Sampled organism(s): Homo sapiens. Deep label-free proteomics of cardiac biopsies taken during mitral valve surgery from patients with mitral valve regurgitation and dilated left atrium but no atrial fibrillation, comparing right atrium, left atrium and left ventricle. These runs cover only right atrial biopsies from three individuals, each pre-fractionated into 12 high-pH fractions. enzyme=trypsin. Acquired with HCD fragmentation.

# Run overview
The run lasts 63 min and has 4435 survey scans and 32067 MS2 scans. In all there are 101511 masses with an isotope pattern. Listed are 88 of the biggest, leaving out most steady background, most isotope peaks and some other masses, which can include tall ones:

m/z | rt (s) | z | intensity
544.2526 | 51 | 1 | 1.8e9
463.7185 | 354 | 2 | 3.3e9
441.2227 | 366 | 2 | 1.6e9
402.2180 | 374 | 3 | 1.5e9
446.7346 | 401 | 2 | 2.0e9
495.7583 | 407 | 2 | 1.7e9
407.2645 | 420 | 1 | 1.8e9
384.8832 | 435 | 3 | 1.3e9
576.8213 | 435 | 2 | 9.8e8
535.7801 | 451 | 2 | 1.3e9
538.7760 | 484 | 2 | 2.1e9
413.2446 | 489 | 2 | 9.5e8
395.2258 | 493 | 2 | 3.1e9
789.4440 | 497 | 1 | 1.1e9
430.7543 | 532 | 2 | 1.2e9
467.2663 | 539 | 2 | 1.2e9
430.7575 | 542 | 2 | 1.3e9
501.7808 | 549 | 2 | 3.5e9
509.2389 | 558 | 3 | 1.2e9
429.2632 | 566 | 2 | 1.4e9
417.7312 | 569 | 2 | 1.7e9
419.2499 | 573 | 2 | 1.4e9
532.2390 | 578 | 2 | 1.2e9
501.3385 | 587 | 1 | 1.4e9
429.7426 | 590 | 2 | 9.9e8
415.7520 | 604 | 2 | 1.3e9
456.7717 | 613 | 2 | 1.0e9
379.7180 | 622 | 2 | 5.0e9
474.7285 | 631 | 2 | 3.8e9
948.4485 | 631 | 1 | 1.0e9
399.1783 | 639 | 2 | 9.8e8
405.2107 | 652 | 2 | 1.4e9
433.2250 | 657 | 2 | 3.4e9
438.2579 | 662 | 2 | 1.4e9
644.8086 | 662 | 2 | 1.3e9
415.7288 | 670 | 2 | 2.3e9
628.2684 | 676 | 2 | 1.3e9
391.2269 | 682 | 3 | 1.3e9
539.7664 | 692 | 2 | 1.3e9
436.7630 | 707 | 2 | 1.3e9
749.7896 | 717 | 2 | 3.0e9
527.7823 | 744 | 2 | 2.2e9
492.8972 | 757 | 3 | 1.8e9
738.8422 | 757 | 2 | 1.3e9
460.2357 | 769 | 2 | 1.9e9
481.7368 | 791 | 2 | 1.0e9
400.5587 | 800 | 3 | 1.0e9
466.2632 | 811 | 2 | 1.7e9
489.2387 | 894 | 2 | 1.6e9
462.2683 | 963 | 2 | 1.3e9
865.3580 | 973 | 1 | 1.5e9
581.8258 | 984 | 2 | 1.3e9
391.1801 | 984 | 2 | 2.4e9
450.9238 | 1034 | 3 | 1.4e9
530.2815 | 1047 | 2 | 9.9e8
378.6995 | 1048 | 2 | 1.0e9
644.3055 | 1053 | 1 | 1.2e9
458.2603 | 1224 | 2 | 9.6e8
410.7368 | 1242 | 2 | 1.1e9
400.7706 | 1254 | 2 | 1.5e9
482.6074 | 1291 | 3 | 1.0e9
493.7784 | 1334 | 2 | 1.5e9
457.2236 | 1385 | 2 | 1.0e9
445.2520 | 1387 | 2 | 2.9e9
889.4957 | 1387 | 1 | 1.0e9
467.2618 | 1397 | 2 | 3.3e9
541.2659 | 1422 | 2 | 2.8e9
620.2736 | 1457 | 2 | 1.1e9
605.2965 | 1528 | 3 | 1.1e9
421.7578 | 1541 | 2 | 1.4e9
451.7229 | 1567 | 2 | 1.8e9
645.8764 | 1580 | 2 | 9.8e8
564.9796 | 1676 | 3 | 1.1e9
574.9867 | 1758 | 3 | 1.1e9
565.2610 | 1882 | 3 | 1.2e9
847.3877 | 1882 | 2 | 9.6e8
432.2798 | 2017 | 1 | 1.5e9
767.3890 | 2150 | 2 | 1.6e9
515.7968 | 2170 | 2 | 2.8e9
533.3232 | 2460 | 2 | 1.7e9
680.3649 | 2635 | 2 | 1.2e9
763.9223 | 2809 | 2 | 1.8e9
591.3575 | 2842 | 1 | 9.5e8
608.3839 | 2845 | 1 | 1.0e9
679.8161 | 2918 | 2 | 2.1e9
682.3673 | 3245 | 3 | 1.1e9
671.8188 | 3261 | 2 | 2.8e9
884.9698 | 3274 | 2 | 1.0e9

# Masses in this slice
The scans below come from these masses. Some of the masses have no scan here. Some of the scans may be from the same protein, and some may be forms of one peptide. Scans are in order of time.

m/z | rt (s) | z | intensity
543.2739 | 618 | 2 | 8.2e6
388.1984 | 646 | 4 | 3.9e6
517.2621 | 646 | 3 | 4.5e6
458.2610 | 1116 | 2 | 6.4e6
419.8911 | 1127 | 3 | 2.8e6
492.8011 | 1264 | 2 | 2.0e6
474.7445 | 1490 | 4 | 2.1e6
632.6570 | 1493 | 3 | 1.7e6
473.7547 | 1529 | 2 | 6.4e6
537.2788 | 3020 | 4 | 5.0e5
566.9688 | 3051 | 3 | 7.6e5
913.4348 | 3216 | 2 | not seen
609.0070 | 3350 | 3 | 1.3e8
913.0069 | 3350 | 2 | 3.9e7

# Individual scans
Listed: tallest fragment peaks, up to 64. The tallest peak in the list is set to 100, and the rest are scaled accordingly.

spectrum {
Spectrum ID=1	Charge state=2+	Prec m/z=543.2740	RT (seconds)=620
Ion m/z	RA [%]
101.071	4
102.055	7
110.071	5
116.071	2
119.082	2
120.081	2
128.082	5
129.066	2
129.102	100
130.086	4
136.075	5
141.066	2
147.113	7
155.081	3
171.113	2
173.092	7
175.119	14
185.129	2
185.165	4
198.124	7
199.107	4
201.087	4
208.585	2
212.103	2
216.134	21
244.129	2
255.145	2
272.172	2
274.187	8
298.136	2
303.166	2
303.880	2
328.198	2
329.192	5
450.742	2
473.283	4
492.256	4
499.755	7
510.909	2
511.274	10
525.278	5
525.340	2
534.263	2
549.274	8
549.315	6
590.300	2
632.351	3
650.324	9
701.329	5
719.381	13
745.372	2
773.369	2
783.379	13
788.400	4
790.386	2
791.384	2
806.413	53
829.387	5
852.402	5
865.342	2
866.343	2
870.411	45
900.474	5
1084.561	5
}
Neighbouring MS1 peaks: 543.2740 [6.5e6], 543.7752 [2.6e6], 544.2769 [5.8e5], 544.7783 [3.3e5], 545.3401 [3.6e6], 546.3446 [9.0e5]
Best match: SKSSM(ox)FQVR
Confidence: secure
Source protein: Platelet glycoprotein 4 (CD36, P16671)
Peak labels:
- 101.071: imm(Q)
- 120.081: imm(F)
- 175.119: y_1+
- 198.124: b_2-H2O+
- 199.107: b_2-NH3+
- 216.134: b_2+
- 274.187: y_2+
- 303.166: b_3+
- 499.755: y_8++
- 511.274: prec-CH4SO++
- 534.263: prec-H2O++
- 549.315: y_4+
- 632.351: y_5-CH4SO+
- 719.381: y_6-CH4SO+
- 783.379: y_6+
- 806.413: y_7-CH4SO+
- 852.402: y_7-H2O+
- 870.411: y_7+

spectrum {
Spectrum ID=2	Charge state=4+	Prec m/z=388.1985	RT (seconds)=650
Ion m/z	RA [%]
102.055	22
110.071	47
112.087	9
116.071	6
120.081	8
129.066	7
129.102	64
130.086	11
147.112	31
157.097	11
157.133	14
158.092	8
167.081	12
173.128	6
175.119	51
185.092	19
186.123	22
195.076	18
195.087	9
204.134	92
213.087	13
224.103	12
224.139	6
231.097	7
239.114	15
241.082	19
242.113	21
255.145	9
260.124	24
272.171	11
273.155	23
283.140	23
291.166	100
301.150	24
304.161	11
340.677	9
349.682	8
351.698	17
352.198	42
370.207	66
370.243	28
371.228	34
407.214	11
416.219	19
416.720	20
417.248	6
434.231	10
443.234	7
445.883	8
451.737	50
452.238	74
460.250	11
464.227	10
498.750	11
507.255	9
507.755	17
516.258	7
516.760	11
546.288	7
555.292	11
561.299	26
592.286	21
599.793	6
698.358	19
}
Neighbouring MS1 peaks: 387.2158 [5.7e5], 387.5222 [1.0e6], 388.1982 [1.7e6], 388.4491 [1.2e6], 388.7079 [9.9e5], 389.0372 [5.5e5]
Best match: LTHDASNIHTSTPR
Confidence: secure
Source protein: WD repeat-containing protein 47 (WDR47, O94967)
Peak labels:
- 110.071: imm(H)
- 112.087: imm(R-NH3)
- 158.092: y_1-NH3+
- 175.119: y_1+
- 255.145: y_2-NH3+
- 272.171: y_2+
- 340.677: y_6-H2O++
- 349.682: y_6++
- 352.198: b_3+
- 445.883: y_12+++
- 460.250: y_4+
- 561.299: y_5+
- 599.793: y_11++
- 698.358: y_6+

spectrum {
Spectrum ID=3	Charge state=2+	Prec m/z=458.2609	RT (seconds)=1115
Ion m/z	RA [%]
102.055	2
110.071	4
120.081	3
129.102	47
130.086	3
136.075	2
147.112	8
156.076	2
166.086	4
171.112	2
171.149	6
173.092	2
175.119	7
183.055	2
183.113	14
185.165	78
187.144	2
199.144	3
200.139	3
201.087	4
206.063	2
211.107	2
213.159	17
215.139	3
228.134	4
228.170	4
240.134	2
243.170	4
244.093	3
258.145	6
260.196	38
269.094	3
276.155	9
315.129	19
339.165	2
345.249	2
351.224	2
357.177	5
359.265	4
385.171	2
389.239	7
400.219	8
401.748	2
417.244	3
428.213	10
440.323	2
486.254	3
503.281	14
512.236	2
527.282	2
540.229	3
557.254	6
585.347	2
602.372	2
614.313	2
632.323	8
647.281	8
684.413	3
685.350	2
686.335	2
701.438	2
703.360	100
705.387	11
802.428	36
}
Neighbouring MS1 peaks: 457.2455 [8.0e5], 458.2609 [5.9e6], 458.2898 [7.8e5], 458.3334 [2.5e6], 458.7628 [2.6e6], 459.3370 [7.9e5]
Best match: IVAENLEK
Confidence: secure
Source protein: Beclin-1 (BECN1, Q14457)
Peak labels:
- 102.055: imm(E)
- 129.102: y_1-H2O+
- 130.086: y_1-NH3+
- 147.112: y_1+
- 171.112: int. VA
- 173.092: int. AE-CO
- 185.165: a_2+
- 200.139: int. NL-CO
- 201.087: int. AE
- 213.159: b_2+
- 228.134: int. NL
- 244.093: int. EN
- 258.145: y_2-H2O+
- 276.155: y_2+
- 315.129: int. AEN
- 339.165: int. ENL-H2O
- 357.177: int. ENL
- 389.239: y_3+
- 428.213: int. AENL
- 486.254: y_4-NH3+
- 503.281: y_4+
- 527.282: b_5+
- 614.313: y_5-H2O+
- 632.323: y_5+
- 685.350: y_6-H2O+
- 686.335: y_6-NH3+
- 703.360: y_6+
- 802.428: y_7+

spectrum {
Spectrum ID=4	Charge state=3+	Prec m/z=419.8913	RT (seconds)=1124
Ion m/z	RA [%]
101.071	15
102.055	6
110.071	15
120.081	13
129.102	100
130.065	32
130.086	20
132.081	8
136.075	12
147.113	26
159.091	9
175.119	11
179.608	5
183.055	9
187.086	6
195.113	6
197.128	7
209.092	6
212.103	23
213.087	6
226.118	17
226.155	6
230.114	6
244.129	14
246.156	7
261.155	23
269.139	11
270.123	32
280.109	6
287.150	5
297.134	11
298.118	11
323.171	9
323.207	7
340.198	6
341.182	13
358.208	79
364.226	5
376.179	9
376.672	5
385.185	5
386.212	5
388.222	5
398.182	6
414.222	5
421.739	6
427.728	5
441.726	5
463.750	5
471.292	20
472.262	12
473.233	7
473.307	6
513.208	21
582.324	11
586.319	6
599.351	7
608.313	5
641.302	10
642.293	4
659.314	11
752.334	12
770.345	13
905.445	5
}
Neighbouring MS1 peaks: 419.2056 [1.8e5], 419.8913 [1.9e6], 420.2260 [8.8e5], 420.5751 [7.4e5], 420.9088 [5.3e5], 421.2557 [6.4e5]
Best match: QWTDKQLPNK
Confidence: secure
Source protein: Dynamin-like GTPase OPA1, mitochondrial (OPA1, O60313)
Peak labels:
- 101.071: a_1+
- 129.102: y_1-H2O+
- 130.086: y_1-NH3+
- 147.113: y_1+
- 159.091: imm(W)
- 179.608: y_3++
- 212.103: int. PN
- 244.129: y_2-NH3+
- 261.155: y_2+
- 287.150: a_2+
- 297.134: b_2-H2O+
- 298.118: b_2-NH3+
- 340.198: y_3-H2O+
- 341.182: y_3-NH3+
- 358.208: y_3+
- 364.226: y_6++
- 385.185: b_6-H2O++
- 398.182: b_3-H2O+
- 421.739: y_7++
- 441.726: b_7-H2O++
- 463.750: y_8-NH3++
- 471.292: y_4+
- 472.262: y_8++
- 473.233: int. TDKQ
- 513.208: b_4-H2O+
- 582.324: y_5-NH3+
- 599.351: y_5+
- 641.302: b_5-H2O+
- 642.293: b_5-NH3+
- 659.314: b_5+
- 770.345: b_6-NH3+

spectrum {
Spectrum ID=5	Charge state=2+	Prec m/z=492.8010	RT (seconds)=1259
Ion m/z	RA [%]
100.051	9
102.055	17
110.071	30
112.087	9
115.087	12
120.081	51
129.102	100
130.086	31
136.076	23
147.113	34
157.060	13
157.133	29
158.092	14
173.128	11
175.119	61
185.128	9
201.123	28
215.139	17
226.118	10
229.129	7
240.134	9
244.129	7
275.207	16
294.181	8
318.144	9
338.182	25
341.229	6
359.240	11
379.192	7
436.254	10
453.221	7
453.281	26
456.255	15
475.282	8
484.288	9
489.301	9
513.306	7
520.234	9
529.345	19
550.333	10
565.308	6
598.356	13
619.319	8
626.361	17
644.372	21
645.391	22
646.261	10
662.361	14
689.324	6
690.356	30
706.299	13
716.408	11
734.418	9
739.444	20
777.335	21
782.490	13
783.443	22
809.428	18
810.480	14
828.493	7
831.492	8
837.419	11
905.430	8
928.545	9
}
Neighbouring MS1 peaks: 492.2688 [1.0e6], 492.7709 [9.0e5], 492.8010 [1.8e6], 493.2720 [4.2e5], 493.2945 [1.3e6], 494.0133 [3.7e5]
Best match: AIRDGLLAR
Confidence: secure
Source protein: Spectrin alpha chain, erythrocytic 1 (SPTA1, P02549)
Peak labels:
- 112.087: imm(R-NH3)
- 157.133: a_2+
- 158.092: y_1-NH3+
- 175.119: y_1+
- 185.128: b_2+
- 229.129: y_2-NH3+
- 341.229: b_3+
- 359.240: y_3+
- 456.255: b_4+
- 484.288: prec-NH3++
- 529.345: y_5+
- 626.361: b_6+
- 644.372: y_6+
- 739.444: b_7+
- 782.490: a_8+
- 783.443: y_7-NH3+
- 810.480: b_8+

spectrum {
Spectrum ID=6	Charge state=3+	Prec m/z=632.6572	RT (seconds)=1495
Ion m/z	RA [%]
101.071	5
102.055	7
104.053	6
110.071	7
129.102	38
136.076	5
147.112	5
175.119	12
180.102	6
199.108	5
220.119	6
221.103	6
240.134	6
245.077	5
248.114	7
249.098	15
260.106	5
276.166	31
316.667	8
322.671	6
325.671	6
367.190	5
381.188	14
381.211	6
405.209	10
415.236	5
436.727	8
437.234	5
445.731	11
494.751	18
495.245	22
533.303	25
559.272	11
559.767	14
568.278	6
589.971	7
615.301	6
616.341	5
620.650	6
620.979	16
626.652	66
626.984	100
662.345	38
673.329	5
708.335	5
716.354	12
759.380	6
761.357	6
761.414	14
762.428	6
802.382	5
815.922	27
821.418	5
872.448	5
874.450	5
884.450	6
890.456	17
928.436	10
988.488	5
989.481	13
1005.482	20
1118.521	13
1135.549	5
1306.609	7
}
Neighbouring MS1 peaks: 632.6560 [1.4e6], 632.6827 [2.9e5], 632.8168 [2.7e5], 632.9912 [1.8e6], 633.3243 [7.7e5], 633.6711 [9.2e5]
Best match: QHLRDQLDEVEKETR
Confidence: secure
Source protein: Intersectin-1 (ITSN1, Q15811)
Peak labels:
- 101.071: a_1+
- 102.055: imm(E)
- 110.071: imm(H)
- 175.119: y_1+
- 245.077: int. DE
- 248.114: b_2-H2O+
- 249.098: b_2-NH3+
- 276.166: y_2+
- 316.667: b_5-H2O++
- 322.671: y_5-H2O++
- 325.671: b_5++
- 381.188: b_6-NH3++
- 381.211: y_6++
- 405.209: y_3+
- 436.727: y_7-H2O++
- 437.234: b_7-H2O++
- 445.731: y_7++
- 494.751: b_8-H2O++
- 495.245: b_8-NH3++
- 533.303: y_4+
- 559.272: b_9-H2O++
- 559.767: b_9-NH3++
- 568.278: b_9++
- 589.971: y_14+++
- 615.301: y_10-NH3++
- 626.652: prec-H2O+++
- 626.984: prec-NH3+++
- 662.345: y_5+
- 673.329: b_11-H2O++
- 759.380: y_12++
- 761.414: y_6+
- 802.382: b_13-NH3++
- 815.922: y_13++
- 872.448: y_7-H2O+
- 874.450: b_7-NH3+
- 884.450: y_14++
- 890.456: y_7+
- 988.488: b_8-H2O+
- 989.481: b_8-NH3+
- 1005.482: y_8+
- 1118.521: b_9-NH3+
- 1135.549: b_9+

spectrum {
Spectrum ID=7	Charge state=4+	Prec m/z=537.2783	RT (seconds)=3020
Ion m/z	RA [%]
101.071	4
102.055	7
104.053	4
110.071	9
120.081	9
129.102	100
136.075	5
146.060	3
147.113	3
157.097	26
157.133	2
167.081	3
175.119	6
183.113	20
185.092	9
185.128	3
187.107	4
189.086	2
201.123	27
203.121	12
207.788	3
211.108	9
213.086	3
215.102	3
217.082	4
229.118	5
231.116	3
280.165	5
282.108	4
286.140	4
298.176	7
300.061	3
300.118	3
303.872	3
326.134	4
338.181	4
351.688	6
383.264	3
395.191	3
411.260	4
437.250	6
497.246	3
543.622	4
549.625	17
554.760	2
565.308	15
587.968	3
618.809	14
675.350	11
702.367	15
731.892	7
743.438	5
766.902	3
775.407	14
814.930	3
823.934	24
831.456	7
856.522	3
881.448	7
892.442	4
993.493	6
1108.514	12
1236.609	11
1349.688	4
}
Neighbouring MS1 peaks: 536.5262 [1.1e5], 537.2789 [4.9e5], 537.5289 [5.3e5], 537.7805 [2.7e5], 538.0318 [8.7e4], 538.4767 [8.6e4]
Best match: GVEVDPSLIKDTW(kyn)HQVYR
Confidence: probable
Source protein: Dynamin-like GTPase OPA1, mitochondrial (OPA1, O60313)
Peak labels:
- 101.071: imm(Q)
- 102.055: imm(E)
- 110.071: imm(H)
- 129.102: a_2+
- 136.075: imm(Y)
- 157.097: b_2+
- 167.081: int. PS-H2O
- 175.119: y_1+
- 183.113: int. SL-H2O
- 185.092: int. PS
- 187.107: int. VD-CO
- 189.086: int. DT-CO
- 201.123: int. SL
- 211.108: int. VE-H2O
- 213.086: int. DP
- 215.102: int. VD
- 217.082: int. DT
- 229.118: int. VE
- 280.165: int. PSL-H2O
- 282.108: int. DPS-H2O
- 286.140: b_3+
- 298.176: int. PSL
- 300.118: int. DPS
- 338.181: y_2+
- 351.688: y_5++
- 411.260: int. PSLI
- 437.250: y_3+
- 497.246: y_7++
- 549.625: y_13+++
- 554.760: y_8++
- 565.308: y_4+
- 587.968: y_14+++
- 618.809: y_9++
- 675.350: y_10++
- 702.367: y_5+
- 731.892: y_11++
- 766.902: y_12-NH3++
- 775.407: y_12++
- 814.930: y_13-H2O++
- 823.934: y_13++
- 881.448: y_14++
- 892.442: y_6+
- 993.493: y_7+
- 1108.514: y_8+
- 1236.609: y_9+
- 1349.688: y_10+

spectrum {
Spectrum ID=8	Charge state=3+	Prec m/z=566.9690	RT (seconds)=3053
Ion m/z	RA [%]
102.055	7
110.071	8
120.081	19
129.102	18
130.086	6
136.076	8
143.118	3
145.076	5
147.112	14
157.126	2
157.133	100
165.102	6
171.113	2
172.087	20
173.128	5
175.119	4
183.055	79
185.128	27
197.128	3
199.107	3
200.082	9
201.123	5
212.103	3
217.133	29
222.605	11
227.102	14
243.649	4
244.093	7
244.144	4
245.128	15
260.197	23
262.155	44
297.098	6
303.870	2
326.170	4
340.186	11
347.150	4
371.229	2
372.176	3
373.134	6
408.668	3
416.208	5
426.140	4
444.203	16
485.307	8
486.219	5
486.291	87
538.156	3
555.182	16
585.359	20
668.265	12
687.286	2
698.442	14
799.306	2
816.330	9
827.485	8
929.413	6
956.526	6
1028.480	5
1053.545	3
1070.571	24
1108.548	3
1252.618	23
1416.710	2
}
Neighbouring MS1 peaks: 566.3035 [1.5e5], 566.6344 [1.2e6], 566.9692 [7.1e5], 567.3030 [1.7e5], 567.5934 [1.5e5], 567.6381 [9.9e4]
Best match: DLNTNEPRLRDINK as its M+1 isotope
Confidence: outside chance
Source protein: Spectrin alpha chain, erythrocytic 1 (SPTA1, P02549), if the peptide is right
Peak labels:
- 102.055: imm(E)
- 129.102: y_1-H2O+
- 130.086: y_1-NH3+
- 147.112: y_1+
- 201.123: a_2+
- 444.203: b_4+
- 687.286: b_6+
- 1053.545: b_9+

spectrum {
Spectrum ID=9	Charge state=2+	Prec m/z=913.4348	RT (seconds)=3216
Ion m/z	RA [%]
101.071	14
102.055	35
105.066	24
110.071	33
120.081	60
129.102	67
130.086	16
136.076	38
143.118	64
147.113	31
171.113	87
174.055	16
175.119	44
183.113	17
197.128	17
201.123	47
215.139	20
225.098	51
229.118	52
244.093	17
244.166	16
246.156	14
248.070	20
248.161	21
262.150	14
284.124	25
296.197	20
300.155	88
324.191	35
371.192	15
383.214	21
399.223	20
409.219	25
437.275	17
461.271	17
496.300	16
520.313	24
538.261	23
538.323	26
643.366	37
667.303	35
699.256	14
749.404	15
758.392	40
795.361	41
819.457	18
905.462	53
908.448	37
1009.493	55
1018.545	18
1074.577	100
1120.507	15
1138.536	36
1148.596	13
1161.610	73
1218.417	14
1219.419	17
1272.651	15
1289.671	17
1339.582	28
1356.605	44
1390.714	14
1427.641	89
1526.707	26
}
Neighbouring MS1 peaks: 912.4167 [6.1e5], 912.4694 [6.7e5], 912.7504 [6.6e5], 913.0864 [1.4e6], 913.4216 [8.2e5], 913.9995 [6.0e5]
Best match: AVEVAW(diox)ETLQEEFSR
Confidence: probable
Source protein: Dynamin-like GTPase OPA1, mitochondrial (OPA1, O60313)
Peak labels:
- 101.071: imm(Q)
- 102.055: imm(E)
- 120.081: imm(F)
- 143.118: a_2+
- 171.113: b_2+
- 175.119: y_1+
- 197.128: int. TL-H2O
- 201.123: int. VE-CO
- 215.139: int. TL
- 229.118: int. VE
- 262.150: y_2+
- 300.155: b_3+
- 371.192: int. LQE
- 399.223: b_4+
- 409.219: y_3+
- 538.261: y_4+
- 667.303: y_5+
- 795.361: y_6+
- 908.448: y_7+
- 1009.493: y_8+
- 1138.536: y_9+
- 1339.582: y_10-NH3+
- 1356.605: y_10+
- 1427.641: y_11+
- 1526.707: y_12+

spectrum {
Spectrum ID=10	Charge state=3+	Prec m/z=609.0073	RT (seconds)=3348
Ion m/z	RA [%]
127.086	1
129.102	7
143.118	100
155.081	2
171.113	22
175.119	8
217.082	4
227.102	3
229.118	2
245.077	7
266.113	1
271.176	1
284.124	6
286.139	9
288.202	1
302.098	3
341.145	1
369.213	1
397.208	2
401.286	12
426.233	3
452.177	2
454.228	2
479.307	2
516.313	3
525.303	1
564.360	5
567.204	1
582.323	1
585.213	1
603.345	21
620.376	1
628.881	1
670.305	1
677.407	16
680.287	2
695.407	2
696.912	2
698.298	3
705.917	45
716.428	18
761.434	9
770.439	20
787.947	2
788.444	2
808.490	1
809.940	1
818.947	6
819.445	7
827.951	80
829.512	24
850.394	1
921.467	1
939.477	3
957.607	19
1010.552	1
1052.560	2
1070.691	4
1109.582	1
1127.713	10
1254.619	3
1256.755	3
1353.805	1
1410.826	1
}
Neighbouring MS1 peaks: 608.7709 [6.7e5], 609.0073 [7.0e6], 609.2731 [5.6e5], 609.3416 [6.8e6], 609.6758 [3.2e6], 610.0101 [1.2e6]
Best match: GIDEGPEGLKLISDIIR
Confidence: secure
Source protein: Glycerol-3-phosphate dehydrogenase 1-like protein (GPD1L, Q8N335)
Peak labels:
- 127.086: int. GP-CO
- 143.118: a_2+
- 155.081: int. GP
- 171.113: b_2+
- 175.119: y_1+
- 217.082: int. DE-CO
- 227.102: int. PE
- 229.118: int. ID
- 245.077: int. DE
- 266.113: int. EGP-H2O
- 271.176: y_2-NH3+
- 284.124: int. EGP
- 286.139: b_3+
- 288.202: y_2+
- 302.098: int. DEG
- 341.145: int. GPEG
- 397.208: int. PEGL
- 401.286: y_3+
- 479.307: y_8++
- 516.313: y_4+
- 525.303: int. PEGLK
- 564.360: y_10++
- 603.345: y_5+
- 628.881: y_11++
- 670.305: a_7+
- 677.407: y_12++
- 680.287: b_7-H2O+
- 696.912: y_13-H2O++
- 698.298: b_7+
- 705.917: y_13++
- 716.428: y_6+
- 761.434: y_14-H2O++
- 770.439: y_14++
- 818.947: y_15-H2O++
- 819.445: y_15-NH3++
- 827.951: y_15++
- 829.512: y_7+
- 850.394: b_9-H2O+
- 957.607: y_8+
- 1070.691: y_9+
- 1109.582: b_11+
- 1127.713: y_10+
- 1256.755: y_11+
- 1353.805: y_12+
- 1410.826: y_13+

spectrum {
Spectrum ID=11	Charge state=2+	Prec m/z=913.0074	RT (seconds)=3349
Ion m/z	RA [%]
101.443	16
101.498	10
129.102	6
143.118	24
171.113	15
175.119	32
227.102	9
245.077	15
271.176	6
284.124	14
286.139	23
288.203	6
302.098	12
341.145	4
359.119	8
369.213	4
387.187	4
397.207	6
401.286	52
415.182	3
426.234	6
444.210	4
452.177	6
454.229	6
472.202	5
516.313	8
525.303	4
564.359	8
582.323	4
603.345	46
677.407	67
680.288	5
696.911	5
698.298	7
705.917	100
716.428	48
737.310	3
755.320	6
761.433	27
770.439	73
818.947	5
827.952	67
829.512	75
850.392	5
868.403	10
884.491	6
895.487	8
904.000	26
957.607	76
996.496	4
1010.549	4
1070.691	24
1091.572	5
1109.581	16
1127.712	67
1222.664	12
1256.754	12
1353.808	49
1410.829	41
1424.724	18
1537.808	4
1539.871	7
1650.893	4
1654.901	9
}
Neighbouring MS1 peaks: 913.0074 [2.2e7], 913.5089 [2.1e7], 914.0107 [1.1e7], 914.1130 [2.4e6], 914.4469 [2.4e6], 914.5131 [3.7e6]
Same neutral mass as scan 10, at another charge and at about the same time. Recurring here: that scan's y_10++, y_11+, y_12+, y_12++, y_13+, y_13++, y_14++ and y_15++.
Best match: GIDEGPEGLKLISDIIR
Confidence: secure
Source protein: Glycerol-3-phosphate dehydrogenase 1-like protein (GPD1L, Q8N335)
Peak labels:
- 143.118: a_2+
- 171.113: b_2+
- 175.119: y_1+
- 227.102: int. PE
- 245.077: int. DE
- 271.176: y_2-NH3+
- 284.124: int. EGP
- 286.139: b_3+
- 288.203: y_2+
- 302.098: int. DEG
- 341.145: int. GPEG
- 387.187: a_4+
- 397.207: int. PEGL
- 401.286: y_3+
- 415.182: b_4+
- 444.210: a_5+
- 472.202: b_5+
- 516.313: y_4+
- 525.303: int. PEGLK
- 564.359: y_10++
- 603.345: y_5+
- 677.407: y_12++
- 680.288: b_7-H2O+
- 696.911: y_13-H2O++
- 698.298: b_7+
- 705.917: y_13++
- 716.428: y_6+
- 737.310: b_8-H2O+
- 755.320: b_8+
- 761.433: y_14-H2O++
- 770.439: y_14++
- 818.947: y_15-H2O++
- 827.952: y_15++
- 829.512: y_7+
- 850.392: b_9-H2O+
- 868.403: b_9+
- 884.491: y_16++
- 904.000: prec-H2O++
- 957.607: y_8+
- 996.496: b_10+
- 1070.691: y_9+
- 1091.572: b_11-H2O+
- 1109.581: b_11+
- 1127.712: y_10+
- 1222.664: b_12+
- 1256.754: y_11+
- 1353.808: y_12+
- 1410.829: y_13+
- 1424.724: b_14+
- 1537.808: b_15+
- 1539.871: y_14+
- 1650.893: b_16+
- 1654.901: y_15+

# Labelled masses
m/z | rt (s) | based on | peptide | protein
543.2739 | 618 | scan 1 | SKSSM(ox)FQVR | CD36
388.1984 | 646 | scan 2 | LTHDASNIHTSTPR | WDR47
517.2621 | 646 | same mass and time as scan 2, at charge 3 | LTHDASNIHTSTPR | WDR47
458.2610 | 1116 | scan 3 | IVAENLEK | BECN1
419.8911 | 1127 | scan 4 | QWTDKQLPNK | OPA1
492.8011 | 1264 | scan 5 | AIRDGLLAR | SPTA1
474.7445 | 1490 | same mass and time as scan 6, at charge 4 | QHLRDQLDEVEKETR | ITSN1
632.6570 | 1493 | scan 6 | QHLRDQLDEVEKETR | ITSN1
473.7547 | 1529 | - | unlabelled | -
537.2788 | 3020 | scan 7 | GVEVDPSLIKDTW(kyn)HQVYR | OPA1
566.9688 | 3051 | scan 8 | DLNTNEPRLRDINK as its M+1 isotope (only a guess) | SPTA1, if the peptide is right
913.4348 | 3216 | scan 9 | AVEVAW(diox)ETLQEEFSR | OPA1
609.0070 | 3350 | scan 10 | GIDEGPEGLKLISDIIR | GPD1L
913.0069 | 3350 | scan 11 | GIDEGPEGLKLISDIIR | GPD1L

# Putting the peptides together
- Scans 4, 7 and 9: 3 peptides of Dynamin-like GTPase OPA1, mitochondrial (OPA1, O60313). These scans cover residues 659-683 and 825-842 of its 960 residues.